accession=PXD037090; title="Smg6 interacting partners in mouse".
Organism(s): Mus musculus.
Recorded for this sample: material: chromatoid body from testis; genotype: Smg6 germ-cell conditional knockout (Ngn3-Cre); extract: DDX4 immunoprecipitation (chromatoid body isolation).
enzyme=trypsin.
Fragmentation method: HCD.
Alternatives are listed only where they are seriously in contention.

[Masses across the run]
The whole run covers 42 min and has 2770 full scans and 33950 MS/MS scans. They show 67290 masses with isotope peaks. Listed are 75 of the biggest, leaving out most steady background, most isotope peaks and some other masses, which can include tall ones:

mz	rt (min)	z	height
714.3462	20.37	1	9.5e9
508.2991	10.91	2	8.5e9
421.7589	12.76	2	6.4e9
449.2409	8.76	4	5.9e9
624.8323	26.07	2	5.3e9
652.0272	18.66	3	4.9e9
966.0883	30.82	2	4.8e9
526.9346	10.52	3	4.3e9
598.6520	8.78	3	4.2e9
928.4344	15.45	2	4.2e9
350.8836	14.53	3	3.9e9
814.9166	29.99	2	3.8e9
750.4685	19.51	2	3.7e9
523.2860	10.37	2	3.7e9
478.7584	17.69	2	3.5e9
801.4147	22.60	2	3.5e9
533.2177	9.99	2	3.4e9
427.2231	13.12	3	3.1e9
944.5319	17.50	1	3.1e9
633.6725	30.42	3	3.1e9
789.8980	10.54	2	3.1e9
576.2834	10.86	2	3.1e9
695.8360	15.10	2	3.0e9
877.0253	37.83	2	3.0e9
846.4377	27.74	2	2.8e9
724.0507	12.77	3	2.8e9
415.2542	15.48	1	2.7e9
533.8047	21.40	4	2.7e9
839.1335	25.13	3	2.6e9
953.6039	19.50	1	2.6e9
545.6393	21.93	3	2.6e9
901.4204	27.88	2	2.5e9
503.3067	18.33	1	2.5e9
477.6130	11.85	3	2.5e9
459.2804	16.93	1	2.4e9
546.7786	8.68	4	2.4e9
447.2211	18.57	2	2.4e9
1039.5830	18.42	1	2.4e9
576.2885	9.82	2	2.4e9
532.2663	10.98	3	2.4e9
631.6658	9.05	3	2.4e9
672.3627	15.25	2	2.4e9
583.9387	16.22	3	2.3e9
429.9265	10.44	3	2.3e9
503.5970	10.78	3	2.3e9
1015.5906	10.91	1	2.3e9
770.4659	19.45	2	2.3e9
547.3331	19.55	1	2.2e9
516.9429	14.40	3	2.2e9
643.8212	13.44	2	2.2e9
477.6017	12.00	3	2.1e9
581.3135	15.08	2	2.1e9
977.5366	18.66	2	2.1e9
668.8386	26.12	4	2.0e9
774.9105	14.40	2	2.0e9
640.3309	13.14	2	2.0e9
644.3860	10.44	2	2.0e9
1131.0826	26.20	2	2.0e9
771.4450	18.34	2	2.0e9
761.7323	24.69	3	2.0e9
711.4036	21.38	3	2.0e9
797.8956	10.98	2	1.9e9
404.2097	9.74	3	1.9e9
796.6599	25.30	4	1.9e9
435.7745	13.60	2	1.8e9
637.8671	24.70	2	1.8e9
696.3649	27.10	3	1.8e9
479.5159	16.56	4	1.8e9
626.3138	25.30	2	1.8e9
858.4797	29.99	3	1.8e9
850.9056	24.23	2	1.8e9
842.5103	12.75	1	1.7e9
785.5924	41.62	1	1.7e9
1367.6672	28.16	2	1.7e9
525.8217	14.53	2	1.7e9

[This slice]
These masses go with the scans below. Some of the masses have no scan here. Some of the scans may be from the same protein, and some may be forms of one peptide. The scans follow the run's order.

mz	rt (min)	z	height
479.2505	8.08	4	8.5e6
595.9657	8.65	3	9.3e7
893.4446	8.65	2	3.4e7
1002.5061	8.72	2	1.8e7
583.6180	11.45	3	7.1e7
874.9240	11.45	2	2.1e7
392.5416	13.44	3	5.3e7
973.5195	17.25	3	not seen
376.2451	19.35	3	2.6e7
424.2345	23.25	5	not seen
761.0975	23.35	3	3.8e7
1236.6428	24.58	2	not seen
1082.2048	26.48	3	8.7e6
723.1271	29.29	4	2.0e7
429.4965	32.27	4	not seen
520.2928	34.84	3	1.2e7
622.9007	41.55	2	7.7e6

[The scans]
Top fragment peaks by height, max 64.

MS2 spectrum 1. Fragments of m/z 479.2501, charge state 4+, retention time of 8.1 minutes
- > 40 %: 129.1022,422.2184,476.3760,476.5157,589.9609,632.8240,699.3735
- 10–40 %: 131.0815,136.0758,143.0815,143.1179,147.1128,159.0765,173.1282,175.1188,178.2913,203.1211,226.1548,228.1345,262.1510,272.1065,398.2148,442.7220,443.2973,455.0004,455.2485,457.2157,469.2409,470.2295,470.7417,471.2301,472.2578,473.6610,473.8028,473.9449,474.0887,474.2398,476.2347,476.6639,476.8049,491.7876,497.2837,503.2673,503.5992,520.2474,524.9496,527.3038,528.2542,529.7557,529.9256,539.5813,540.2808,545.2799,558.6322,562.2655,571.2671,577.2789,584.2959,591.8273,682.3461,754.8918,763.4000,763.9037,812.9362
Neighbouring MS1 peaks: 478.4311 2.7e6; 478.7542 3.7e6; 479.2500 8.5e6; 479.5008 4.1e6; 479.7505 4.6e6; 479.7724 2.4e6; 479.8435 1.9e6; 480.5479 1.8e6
Ion assignments: 147.1128 y1 +K | 443.2973 y4 +PAK | 491.7876 y9 2+ | 527.3038 y10 2+ +A | 591.8273 y11 2+ +E | 699.3735 y13 2+ +SQ | 763.4000 y14 2+ +Q | 812.9362 y15 2+ +V | 159.0765 b2 +AS | 589.9609 b17 3+ | 129.1022 y1-H2O | 754.8918 y14-NH3 2+ | 272.1065 b3-H2O | 131.0815 a2 | 469.2409 int. PKQD | 540.2808 int. PKQDA | 763.9037 y14 2+ isotope
Plausible peptides: {"ASMVQSQEAPKQDAPAKK": "almost certain"}
Protein: Ribosome-binding protein 1 (Rrbp1, Q99PL5)

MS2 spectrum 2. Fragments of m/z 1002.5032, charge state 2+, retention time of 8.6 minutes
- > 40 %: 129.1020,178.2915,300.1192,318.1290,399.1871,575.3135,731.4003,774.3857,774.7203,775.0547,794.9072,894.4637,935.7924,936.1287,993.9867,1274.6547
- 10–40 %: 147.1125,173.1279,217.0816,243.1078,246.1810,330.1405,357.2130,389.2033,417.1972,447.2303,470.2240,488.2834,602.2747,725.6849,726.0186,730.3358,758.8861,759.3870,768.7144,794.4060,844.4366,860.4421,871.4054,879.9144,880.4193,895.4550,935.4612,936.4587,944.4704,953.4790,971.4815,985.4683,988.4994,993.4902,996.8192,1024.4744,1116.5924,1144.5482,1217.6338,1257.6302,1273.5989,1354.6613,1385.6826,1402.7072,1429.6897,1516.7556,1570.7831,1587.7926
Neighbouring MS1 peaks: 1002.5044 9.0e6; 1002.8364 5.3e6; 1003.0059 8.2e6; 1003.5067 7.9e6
Ion assignments: 147.1125 y1 +K | 246.1810 y2 +V | 488.2834 y4 +NQ | 575.3135 y5 +S | 731.4003 y7 +GV | 860.4421 y8 +E | 988.4994 y9 +Q | 1116.5924 y10 +K | 1217.6338 y11 +T | 1274.6547 y12 +G | 1516.7556 y14 +NQ | 758.8861 y14 2+ | 1587.7926 y15 +A | 794.4060 y15 2+ | 894.4637 y17 2+ +TV | 217.0816 b2 +TD | 318.1290 b3 +T | 417.1972 b4 +V | 602.2747 b6 +AN | 730.3358 b7 +Q | 1144.5482 b11 | 1273.5989 b12 +E | 1429.6897 b14 +GV | 879.9144 b17 2+ +SNQ | 129.1020 y1-H2O | 357.2130 y3-NH3 | 971.4815 y9-NH3 | 1257.6302 y12-NH3 | 1385.6826 y13-NH3 | 1570.7831 y15-NH3 | 300.1192 b3-H2O | 399.1871 b4-H2O | 470.2240 b5-H2O | 871.4054 b17-NH3 2+ | 389.2033 a4 | 993.4902 p-H2O 2+ | 993.9867 p-NH3 2+ | 243.1078 int. NQ | 330.1405 int. SNQ | 759.3870 y14 2+ isotope | 794.9072 y15 2+ isotope | 880.4193 b17 2+ isotope
Plausible peptides: {"TDTVANQGTKQEGVSNQVK": "almost certain"}
Protein: Ribosome-binding protein 1 (Rrbp1, Q99PL5)

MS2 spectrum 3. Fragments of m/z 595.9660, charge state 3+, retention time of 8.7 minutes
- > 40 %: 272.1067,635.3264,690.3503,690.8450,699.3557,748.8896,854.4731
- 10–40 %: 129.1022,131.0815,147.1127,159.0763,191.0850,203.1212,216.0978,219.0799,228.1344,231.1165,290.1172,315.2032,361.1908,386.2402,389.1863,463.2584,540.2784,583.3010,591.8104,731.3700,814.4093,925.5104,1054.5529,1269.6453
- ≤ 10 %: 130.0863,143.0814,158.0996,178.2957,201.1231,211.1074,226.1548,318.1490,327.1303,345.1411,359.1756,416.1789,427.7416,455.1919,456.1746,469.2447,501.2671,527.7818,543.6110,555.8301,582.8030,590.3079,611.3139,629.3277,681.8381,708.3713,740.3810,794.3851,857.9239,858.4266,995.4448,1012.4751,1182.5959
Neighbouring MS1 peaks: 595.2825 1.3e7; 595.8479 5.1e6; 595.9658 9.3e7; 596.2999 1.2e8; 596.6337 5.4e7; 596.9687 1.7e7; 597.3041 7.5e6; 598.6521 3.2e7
Relative to scan 1, the neutral mass is about 128.10 Da lighter. The peaks in common include that scan's b2 and y1. Moved by the same mass, divided by the ion's charge: scan 1's y4 to 315.2032 (y3 here), y9 2+ to 427.7416 (y8 2+ here), y10 2+ to 463.2584 (y9 2+ here), y11 2+ to 527.7818 (y10 2+ here), y13 2+ to 635.3264 (y12 2+ here).
Ion assignments: 147.1127 y1 +K | 315.2032 y3 +PA | 386.2402 y4 +A | 501.2671 y5 +D | 629.3277 y6 +Q | 854.4731 y8 +PK | 427.7416 y8 2+ | 925.5104 y9 +A | 463.2584 y9 2+ | 1054.5529 y10 +E | 527.7818 y10 2+ | 591.8104 y11 2+ +Q | 1269.6453 y12 +S | 635.3264 y12 2+ | 699.3557 y13 2+ +Q | 748.8896 y14 2+ +V | 814.4093 y15 2+ +M | 857.9239 y16 2+ +S | 159.0763 b2 +AS | 290.1172 b3 +M | 389.1863 b4 +V | 129.1022 y1-H2O | 130.0863 y1-NH3 | 201.1231 y2-NH3 | 611.3139 y6-H2O | 582.8030 y11-H2O 2+ | 583.3010 y11-NH3 2+ | 690.3503 y13-H2O 2+ | 690.8450 y13-NH3 2+ | 272.1067 b3-H2O | 131.0815 a2 | 361.1908 a4 | 191.0850 int. SM-CO | 203.1212 int. MV-CO | 216.0978 int. QS | 219.0799 int. SM | 226.1548 int. PK | 228.1344 int. VQ | 231.1165 int. MV | 318.1490 int. SMV | 327.1303 int. SQE-H2O | 345.1411 int. SQE | 359.1756 int. MVQ | 416.1789 int. SQEA | 469.2447 int. PKQD | 540.2784 int. PKQDA | 858.4266 y16 2+ isotope
Plausible peptides: {"ASMVQSQEAPKQDAPAK": "almost certain"}
Protein: Ribosome-binding protein 1 (Rrbp1, Q99PL5)

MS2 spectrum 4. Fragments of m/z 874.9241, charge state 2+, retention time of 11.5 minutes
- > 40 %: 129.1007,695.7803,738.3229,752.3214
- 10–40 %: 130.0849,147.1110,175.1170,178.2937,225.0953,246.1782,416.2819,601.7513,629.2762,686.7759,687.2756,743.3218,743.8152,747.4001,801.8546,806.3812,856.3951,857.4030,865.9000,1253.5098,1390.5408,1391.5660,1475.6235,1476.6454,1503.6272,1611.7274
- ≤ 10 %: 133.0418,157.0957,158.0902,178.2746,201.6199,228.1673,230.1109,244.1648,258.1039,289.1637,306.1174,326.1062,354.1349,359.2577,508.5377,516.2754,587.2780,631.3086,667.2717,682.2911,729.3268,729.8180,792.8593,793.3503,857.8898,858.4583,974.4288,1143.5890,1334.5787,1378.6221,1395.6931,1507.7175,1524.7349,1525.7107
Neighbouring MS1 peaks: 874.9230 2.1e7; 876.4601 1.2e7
Ion assignments: 147.1110 y1 +K | 246.1782 y2 +V | 359.2577 y3 +L | 416.2819 y4 +G | 1395.6931 y12 | 1524.7349 y13 +E | 1611.7274 y14 +S | 806.3812 y14 2+ | 225.0953 b2 +HS | 354.1349 b3 +E | 974.4288 b8 | 601.7513 b10 2+ +NN | 667.2717 b11 2+ +M | 1390.5408 b12 +G | 695.7803 b12 2+ | 1503.6272 b13 +L | 752.3214 b13 2+ | 801.8546 b14 2+ +V | 129.1007 y1-H2O | 130.0849 y1-NH3 | 228.1673 y2-H2O | 1507.7175 y13-NH3 | 686.7759 b12-H2O 2+ | 687.2756 b12-NH3 2+ | 743.3218 b13-H2O 2+ | 743.8152 b13-NH3 2+ | 792.8593 b14-H2O 2+ | 793.3503 b14-NH3 2+ | 865.9000 p-H2O 2+
Plausible peptides: {"HSETFTRDNNMGLVK": "almost certain"}
Protein: COP9 signalosome complex subunit 3 (Cops3, O88543)

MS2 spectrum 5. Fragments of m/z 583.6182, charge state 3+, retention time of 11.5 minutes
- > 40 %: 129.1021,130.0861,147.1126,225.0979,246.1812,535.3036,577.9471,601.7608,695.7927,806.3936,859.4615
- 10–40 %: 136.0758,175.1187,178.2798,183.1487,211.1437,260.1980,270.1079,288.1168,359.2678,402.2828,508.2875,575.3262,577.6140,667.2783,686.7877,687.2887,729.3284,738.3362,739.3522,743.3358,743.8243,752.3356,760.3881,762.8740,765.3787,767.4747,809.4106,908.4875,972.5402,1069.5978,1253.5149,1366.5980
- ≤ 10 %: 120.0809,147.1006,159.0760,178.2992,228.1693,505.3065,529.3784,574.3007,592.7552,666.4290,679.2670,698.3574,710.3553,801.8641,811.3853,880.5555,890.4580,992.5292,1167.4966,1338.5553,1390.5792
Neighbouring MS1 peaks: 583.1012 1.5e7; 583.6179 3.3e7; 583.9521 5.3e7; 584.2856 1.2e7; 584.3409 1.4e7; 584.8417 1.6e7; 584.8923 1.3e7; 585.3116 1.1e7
The same neutral mass as scan 4, in a different charge state and at about the same time. The peaks in common include scan 4's b11 2+, b12 2+, b13 2+, b14 2+, y1, y2, y3 and y14 2+.
Ion assignments: 147.1126 y1 +K | 246.1812 y2 +V | 359.2678 y3 +L | 574.3007 y10 2+ | 698.3574 y12 2+ +TF | 762.8740 y13 2+ +E | 806.3936 y14 2+ +S | 225.0979 b2 +HS | 601.7608 b10 2+ | 667.2783 b11 2+ +M | 1390.5792 b12 +G | 695.7927 b12 2+ | 752.3356 b13 2+ +L | 801.8641 b14 2+ +V | 129.1021 y1-H2O | 130.0861 y1-NH3 | 228.1693 y2-H2O | 592.7552 b10-H2O 2+ | 686.7877 b12-H2O 2+ | 687.2887 b12-NH3 2+ | 743.3358 b13-H2O 2+ | 743.8243 b13-NH3 2+ | 577.6140 p-H2O 3+ | 577.9471 p-NH3 3+ | 120.0809 immonium F
Plausible peptides: {"HSETFTRDNNMGLVK": "almost certain"}
Protein: COP9 signalosome complex subunit 3 (Cops3, O88543)

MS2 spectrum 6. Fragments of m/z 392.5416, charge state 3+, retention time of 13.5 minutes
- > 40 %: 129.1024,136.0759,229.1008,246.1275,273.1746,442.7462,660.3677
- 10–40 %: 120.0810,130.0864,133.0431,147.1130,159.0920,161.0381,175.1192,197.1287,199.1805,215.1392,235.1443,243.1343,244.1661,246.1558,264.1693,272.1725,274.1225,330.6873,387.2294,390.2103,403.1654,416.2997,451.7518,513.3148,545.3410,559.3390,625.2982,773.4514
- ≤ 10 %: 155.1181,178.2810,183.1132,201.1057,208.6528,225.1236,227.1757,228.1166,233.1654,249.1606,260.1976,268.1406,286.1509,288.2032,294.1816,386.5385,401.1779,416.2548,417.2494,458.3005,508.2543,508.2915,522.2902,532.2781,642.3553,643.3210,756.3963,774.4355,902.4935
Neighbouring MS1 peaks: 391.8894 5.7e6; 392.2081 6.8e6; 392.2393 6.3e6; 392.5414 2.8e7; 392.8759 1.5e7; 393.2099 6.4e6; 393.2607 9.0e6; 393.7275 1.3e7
Ion assignments: 147.1130 y1 +K | 260.1976 y2 +L | 416.2997 y3 +R | 208.6528 y3 2+ | 545.3410 y4 +E | 273.1746 y4 2+ | 660.3677 y5 +D | 330.6873 y5 2+ | 773.4514 y6 +L | 387.2294 y6 2+ | 902.4935 y7 +E | 451.7518 y7 2+ | 508.2915 y8 2+ +I | 274.1225 b2 +C[+57.0215]I | 403.1654 b3 +E | 129.1024 y1-H2O | 130.0864 y1-NH3 | 264.1693 y4-H2O 2+ | 642.3553 y5-H2O | 442.7462 y7-H2O 2+ | 133.0431 a1 | 246.1275 a2 | 386.5385 p-H2O 3+ | 215.1392 int. IE-CO | 225.1236 int. IE-H2O | 243.1343 int. IE | 268.1406 int. ER-H2O | 286.1509 int. ER | 401.1779 int. DER
Plausible peptides: {"C[+57.0215]IELDERLK": "almost certain"}
Protein: COP9 signalosome complex subunit 3 (Cops3, O88543)

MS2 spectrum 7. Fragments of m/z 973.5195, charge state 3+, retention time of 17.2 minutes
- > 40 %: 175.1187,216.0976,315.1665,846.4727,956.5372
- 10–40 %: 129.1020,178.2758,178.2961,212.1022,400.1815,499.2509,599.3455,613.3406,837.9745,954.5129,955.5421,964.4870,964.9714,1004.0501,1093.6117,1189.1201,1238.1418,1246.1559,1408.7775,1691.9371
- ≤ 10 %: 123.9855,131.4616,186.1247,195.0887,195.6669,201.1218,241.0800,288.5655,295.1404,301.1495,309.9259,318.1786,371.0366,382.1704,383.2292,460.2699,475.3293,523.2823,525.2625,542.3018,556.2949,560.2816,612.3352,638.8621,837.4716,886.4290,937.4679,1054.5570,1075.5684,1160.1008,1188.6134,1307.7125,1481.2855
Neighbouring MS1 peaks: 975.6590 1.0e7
Ion assignments: 175.1187 y1 +R | 599.3455 y5 | 956.5372 y8 +TQK | 1093.6117 y9 +H | 1408.7775 y12 +TTL | 1691.9371 y15 +PSV | 846.4727 y15 2+ | 954.5129 y17 2+ +TD | 1004.0501 y18 2+ +V | 1054.5570 y19 2+ +T | 1188.6134 y22 2+ +GPN | 216.0976 b2 +TN | 315.1665 b3 +V | 542.3018 b5 +IN | 1160.1008 b22 2+ | 837.4716 y15-H2O 2+ | 837.9745 y15-NH3 2+ | 525.2625 b5-NH3 | 201.1218 int. TV | 212.1022 int. PN | 1189.1201 y22 2+ isotope
Plausible peptides: {"TNVINGPNTVTDPSVTTLHTQKPVLDR picked at isotope +1": "highly likely"}
Protein: Radial spoke head protein 3 homolog A (Rsph3a, Q3UFY4) (or a close relative)

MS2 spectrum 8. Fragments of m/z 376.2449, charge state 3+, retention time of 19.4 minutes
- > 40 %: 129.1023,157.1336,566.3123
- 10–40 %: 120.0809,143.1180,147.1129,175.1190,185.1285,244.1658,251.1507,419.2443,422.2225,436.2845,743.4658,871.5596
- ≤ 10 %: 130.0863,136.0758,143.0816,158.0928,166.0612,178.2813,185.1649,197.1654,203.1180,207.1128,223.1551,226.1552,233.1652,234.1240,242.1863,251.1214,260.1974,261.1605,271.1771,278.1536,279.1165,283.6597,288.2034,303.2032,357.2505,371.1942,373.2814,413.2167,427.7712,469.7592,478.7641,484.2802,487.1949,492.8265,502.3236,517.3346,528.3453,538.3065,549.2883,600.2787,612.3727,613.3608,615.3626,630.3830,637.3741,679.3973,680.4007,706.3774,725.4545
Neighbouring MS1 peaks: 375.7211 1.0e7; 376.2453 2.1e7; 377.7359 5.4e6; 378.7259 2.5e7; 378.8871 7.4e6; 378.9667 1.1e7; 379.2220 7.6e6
Ion assignments: 147.1129 y1 +K | 260.1974 y2 +L | 373.2814 y3 +L | 502.3236 y4 +E | 630.3830 y5 +Q | 743.4658 y6 +L | 871.5596 y7 +K | 436.2845 y7 2+ | 492.8265 y8 2+ +I | 528.3453 y9 2+ +A | 143.0816 b2 +AA | 129.1023 y1-H2O | 130.0863 y1-NH3 | 242.1863 y2-H2O | 612.3727 y5-H2O | 613.3608 y5-NH3 | 725.4545 y6-H2O | 427.7712 y7-NH3 2+ | 371.1942 int. LQE | 484.2802 int. LQEL
Plausible peptides: {"AAIKLQELLK": "almost certain"}
Protein: Ribosome-binding protein 1 (Rrbp1, Q99PL5)

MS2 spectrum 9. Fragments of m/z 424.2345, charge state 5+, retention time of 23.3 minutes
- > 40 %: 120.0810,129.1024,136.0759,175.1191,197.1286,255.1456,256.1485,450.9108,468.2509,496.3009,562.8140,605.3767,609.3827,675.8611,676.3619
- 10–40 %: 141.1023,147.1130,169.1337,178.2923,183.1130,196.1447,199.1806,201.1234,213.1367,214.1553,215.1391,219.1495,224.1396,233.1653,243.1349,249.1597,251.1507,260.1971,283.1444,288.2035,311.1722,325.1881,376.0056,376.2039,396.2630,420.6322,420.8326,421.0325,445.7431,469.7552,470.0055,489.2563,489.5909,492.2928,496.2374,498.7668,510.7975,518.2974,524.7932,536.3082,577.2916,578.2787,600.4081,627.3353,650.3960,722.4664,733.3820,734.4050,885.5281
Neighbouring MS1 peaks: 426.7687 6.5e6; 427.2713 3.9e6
Ion assignments: 175.1191 y1 +R | 288.2035 y2 +L | 213.1367 y3 2+ +H | 496.3009 y4 +A | 609.3827 y5 +I | 722.4664 y6 +L | 885.5281 y7 +Y | 376.0056 y16 5+ | 224.1396 b2-H2O | 214.1553 a2 | 420.6322 p-H2O 5+ | 420.8326 p-NH3 5+ | 120.0810 immonium F | 136.0759 immonium Y | 376.2039 y16 5+ isotope | 421.0325 p-NH3 5+ isotope
Plausible peptides: {"QLPASHFNSLHYLIAHLR": "highly likely"}
Protein: Rho GTPase-activating protein 29 (Arhgap29, Q8CGF1)

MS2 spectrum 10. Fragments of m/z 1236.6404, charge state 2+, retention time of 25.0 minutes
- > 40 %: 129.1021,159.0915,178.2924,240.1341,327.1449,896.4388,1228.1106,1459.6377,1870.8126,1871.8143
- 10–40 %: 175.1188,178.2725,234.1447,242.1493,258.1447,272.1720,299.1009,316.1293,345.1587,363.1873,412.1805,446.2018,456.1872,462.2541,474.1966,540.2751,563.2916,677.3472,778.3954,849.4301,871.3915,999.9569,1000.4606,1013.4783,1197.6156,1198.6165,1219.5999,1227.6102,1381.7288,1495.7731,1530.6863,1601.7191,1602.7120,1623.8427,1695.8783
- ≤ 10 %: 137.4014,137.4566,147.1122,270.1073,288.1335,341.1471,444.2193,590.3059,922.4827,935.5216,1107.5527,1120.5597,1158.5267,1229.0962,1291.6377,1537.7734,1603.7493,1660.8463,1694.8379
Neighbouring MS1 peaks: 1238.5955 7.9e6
Ion assignments: 147.1122 y1 +K | 234.1447 y2 +S | 363.1873 y3 +E | 462.2541 y4 +V | 590.3059 y5 +Q | 677.3472 y6 +S | 778.3954 y7 +T | 849.4301 y8 +A | 242.1493 b2 +LQ | 1197.6156 b10 | 1381.7288 b12 +AL | 1495.7731 b13 +N | 1623.8427 b14 +Q | 129.1021 y1-H2O | 1107.5527 y20-NH3 2+ | 1228.1106 p-NH3 2+ | 1198.6165 b10 isotope
Plausible peptides: {"LQQENSILRDALNQATSQVESK": "almost certain"}
Protein: Ribosome-binding protein 1 (Rrbp1, Q99PL5)

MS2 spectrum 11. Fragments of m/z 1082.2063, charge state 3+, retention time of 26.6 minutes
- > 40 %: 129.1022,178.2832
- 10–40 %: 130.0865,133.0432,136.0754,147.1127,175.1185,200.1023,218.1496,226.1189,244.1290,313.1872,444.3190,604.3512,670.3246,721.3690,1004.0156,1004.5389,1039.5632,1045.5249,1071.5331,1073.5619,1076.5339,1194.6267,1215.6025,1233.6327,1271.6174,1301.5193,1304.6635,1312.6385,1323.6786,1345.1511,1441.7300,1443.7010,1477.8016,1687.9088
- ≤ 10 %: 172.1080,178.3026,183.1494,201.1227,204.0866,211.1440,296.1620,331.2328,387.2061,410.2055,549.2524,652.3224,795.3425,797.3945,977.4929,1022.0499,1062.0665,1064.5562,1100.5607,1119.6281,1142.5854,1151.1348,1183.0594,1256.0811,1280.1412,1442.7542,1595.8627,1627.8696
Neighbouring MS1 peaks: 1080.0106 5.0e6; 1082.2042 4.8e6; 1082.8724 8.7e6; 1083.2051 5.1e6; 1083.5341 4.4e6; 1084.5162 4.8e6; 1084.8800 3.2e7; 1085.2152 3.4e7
Ion assignments: 147.1127 y1 +K | 218.1496 y2 +A | 331.2328 y3 +L | 444.3190 y4 +L | 604.3512 y5 +C[+57.0215] | 1233.6327 y10 | 1304.6635 y11 +A | 1441.7300 y12 +H | 721.3690 y12 2+ | 1215.6025 y21 2+ | 1345.1511 y23 2+ +MQ | 200.1023 b2 +QA | 313.1872 b3 +I | 129.1022 y1-H2O | 130.0865 y1-NH3 | 201.1227 y2-NH3 | 296.1620 b3-NH3 | 410.2055 b4-H2O | 670.3246 b6-NH3 | 797.3945 b7-H2O | 1256.0811 b22-NH3 2+ | 172.1080 a2 | 1076.5339 p-NH3 3+ | 387.2061 int. LC[+57.0215]L | 133.0432 immonium C(cam)
Plausible peptides: {"QAIDKMQMNTNQLTSVHADLC[+57.0215]QLC[+57.0215]LLAK": "highly likely"}
Protein: COP9 signalosome complex subunit 3 (Cops3, O88543)

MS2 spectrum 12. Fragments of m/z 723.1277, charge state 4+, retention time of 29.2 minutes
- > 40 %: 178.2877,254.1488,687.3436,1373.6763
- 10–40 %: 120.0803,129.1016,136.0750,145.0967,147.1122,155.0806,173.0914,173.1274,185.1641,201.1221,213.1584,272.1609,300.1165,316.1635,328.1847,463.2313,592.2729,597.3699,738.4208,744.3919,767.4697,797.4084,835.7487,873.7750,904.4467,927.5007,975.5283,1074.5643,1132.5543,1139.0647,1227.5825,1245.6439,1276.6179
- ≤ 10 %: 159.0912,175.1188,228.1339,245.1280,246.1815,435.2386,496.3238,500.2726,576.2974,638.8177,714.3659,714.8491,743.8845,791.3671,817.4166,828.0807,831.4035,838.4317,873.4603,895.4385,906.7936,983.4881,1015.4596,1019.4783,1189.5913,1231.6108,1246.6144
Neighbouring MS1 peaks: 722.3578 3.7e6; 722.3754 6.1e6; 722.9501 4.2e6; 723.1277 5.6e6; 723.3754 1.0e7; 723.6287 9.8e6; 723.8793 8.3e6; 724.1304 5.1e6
Ion assignments: 147.1122 y1 +K | 246.1815 y2 +V | 496.3238 y4 +HL | 597.3699 y5 +T | 767.4697 y7 +GL | 927.5007 y8 +C[+57.0215] | 1074.5643 y9 +F | 1189.5913 y10 +D | 1276.6179 y11 +S | 638.8177 y11 2+ | 1373.6763 y12 +P | 687.3436 y12 2+ | 743.8845 y13 2+ +L | 1139.0647 y20 2+ | 797.4084 y21 3+ +L | 835.7487 y22 3+ +D | 173.0914 b2 +AT | 272.1609 b3 +V | 500.2726 b5 +LD | 129.1016 y1-H2O | 155.0806 b2-H2O | 254.1488 b3-H2O | 145.0967 a2 | 173.1274 int. TV-CO | 185.1641 int. VL-CO | 201.1221 int. TV | 213.1584 int. VL | 300.1165 int. PSD | 328.1847 int. VLD | 120.0803 immonium F | 744.3919 y13 2+ isotope
Plausible peptides: {"ATVLDLSC[+57.0215]NKLSTLPSDFC[+57.0215]GLTHLVK": "almost certain"}
Protein: Leucine-rich repeat-containing protein 59 (Lrrc59, Q922Q8)

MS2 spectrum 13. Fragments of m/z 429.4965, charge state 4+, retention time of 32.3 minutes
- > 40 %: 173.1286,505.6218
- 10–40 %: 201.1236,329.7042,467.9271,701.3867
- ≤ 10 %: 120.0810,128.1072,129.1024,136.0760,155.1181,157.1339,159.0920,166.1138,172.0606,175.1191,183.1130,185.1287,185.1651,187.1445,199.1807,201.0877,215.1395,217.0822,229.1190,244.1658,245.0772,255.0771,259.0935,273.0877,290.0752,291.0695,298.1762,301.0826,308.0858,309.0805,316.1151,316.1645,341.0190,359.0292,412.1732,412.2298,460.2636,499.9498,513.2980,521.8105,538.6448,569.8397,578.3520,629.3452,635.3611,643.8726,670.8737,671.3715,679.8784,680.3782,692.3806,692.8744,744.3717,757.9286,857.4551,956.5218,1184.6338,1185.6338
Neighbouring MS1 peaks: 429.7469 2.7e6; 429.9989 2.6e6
Ion assignments: 175.1191 y1 +R | 166.1138 y2 2+ +R | 460.2636 y3 +E | 329.7042 y5 2+ +VV | 521.8105 y8 2+ +IRD | 578.3520 y9 2+ +L | 643.8726 y10 2+ +M | 701.3867 y11 2+ +D | 467.9271 y11 3+ | 757.9286 y12 2+ +L | 505.6218 y12 3+ | 538.6448 y13 3+ +V | 201.1236 b2 +TV | 692.8744 b12 2+ | 513.2980 y8-NH3 2+ | 569.8397 y9-NH3 2+ | 635.3611 y10-NH3 2+ | 692.3806 y11-H2O 2+ | 183.1130 b2-H2O | 173.1286 a2 | 229.1190 int. LD
Plausible peptides: {"TVLDMLIRDVVERR": "almost certain"}
Protein: Radial spoke head protein 3 homolog A (Rsph3a, Q3UFY4) (or a close relative)

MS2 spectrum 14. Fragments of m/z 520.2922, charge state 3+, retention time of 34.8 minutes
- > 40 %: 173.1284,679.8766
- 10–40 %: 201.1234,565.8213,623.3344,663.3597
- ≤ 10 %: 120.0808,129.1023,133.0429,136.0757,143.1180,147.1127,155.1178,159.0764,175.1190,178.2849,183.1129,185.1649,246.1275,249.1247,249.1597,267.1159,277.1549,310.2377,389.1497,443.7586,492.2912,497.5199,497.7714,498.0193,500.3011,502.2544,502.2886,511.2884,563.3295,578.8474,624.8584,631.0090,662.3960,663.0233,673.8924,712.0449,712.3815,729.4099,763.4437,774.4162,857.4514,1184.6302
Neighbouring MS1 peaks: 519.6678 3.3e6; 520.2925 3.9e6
Relative to scan 13, this peptide measures about 156.10 Da lighter. The peaks in common include scan 13's b2 and y1. Shifted by that mass, divided by the ion's charge: that scan's y8 2+ to 443.7586 (y7 2+ here), y9 2+ to 500.3011 (y8 2+ here), y10 2+ to 565.8213 (y9 2+ here), y11 2+ to 623.3344 (y10 2+ here), y12 2+ to 679.8766 (y11 2+ here).
Ion assignments: 175.1190 y1 +R | 443.7586 y7 2+ | 500.3011 y8 2+ +L | 565.8213 y9 2+ +M | 623.3344 y10 2+ +D | 679.8766 y11 2+ +L | 729.4099 y12 2+ +V | 201.1234 b2 +TV | 183.1129 b2-H2O | 173.1284 a2
Plausible peptides: {"TVLDMLIRDVVER": "almost certain"}
Protein: Radial spoke head protein 3 homolog A (Rsph3a, Q3UFY4) (or a close relative)

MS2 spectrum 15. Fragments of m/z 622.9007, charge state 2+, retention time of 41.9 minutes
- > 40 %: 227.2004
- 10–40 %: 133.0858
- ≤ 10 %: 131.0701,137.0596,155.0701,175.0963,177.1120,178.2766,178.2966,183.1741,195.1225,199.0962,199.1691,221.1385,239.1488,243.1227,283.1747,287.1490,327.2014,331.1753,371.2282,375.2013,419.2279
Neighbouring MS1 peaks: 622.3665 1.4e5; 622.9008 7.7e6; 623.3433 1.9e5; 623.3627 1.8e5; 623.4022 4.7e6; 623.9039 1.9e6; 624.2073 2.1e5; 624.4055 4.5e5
Ion assignments: none
Plausible peptides: no peptide assigned

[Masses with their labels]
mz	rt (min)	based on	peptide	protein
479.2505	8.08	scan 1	ASMVQSQEAPKQDAPAKK	Rrbp1
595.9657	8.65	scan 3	ASMVQSQEAPKQDAPAK	Rrbp1
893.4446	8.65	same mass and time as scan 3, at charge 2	ASMVQSQEAPKQDAPAK	Rrbp1
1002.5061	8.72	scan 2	TDTVANQGTKQEGVSNQVK	Rrbp1
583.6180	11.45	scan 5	HSETFTRDNNMGLVK	Cops3
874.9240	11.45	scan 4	HSETFTRDNNMGLVK	Cops3
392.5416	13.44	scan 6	C[+57.0215]IELDERLK	Cops3
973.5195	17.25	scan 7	TNVINGPNTVTDPSVTTLHTQKPVLDR picked at isotope +1	Rsph3a (or a close relative)
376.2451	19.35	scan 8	AAIKLQELLK	Rrbp1
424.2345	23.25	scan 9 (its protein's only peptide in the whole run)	QLPASHFNSLHYLIAHLR	Arhgap29 (rests on one peptide)
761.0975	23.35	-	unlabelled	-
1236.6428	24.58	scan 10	LQQENSILRDALNQATSQVESK	Rrbp1
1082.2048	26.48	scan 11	QAIDKMQMNTNQLTSVHADLC[+57.0215]QLC[+57.0215]LLAK	Cops3
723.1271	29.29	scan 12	ATVLDLSC[+57.0215]NKLSTLPSDFC[+57.0215]GLTHLVK	Lrrc59
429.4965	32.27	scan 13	TVLDMLIRDVVERR	Rsph3a (or a close relative)
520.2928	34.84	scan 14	TVLDMLIRDVVER	Rsph3a (or a close relative)
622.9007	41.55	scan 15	unlabelled	-

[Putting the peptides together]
- Scans 1, 2, 3, 8 and 10: 5 peptides of Ribosome-binding protein 1 (Rrbp1, Q99PL5). These scans cover residues 743-761, 813-830, 1001-1022 and 1561-1570 of its 1605 residues.
- Scans 4, 5, 6 and 11: 3 peptides of COP9 signalosome complex subunit 3 (Cops3, O88543). These scans cover residues 126-153, 282-296 and 383-391 of its 423 residues.
- Scans 7, 13 and 14: 3 peptides of Radial spoke head protein 3 homolog A (Rsph3a, Q3UFY4). These scans cover residues 438-451 and 467-493 of its 516 residues. Each could also come from a close relative.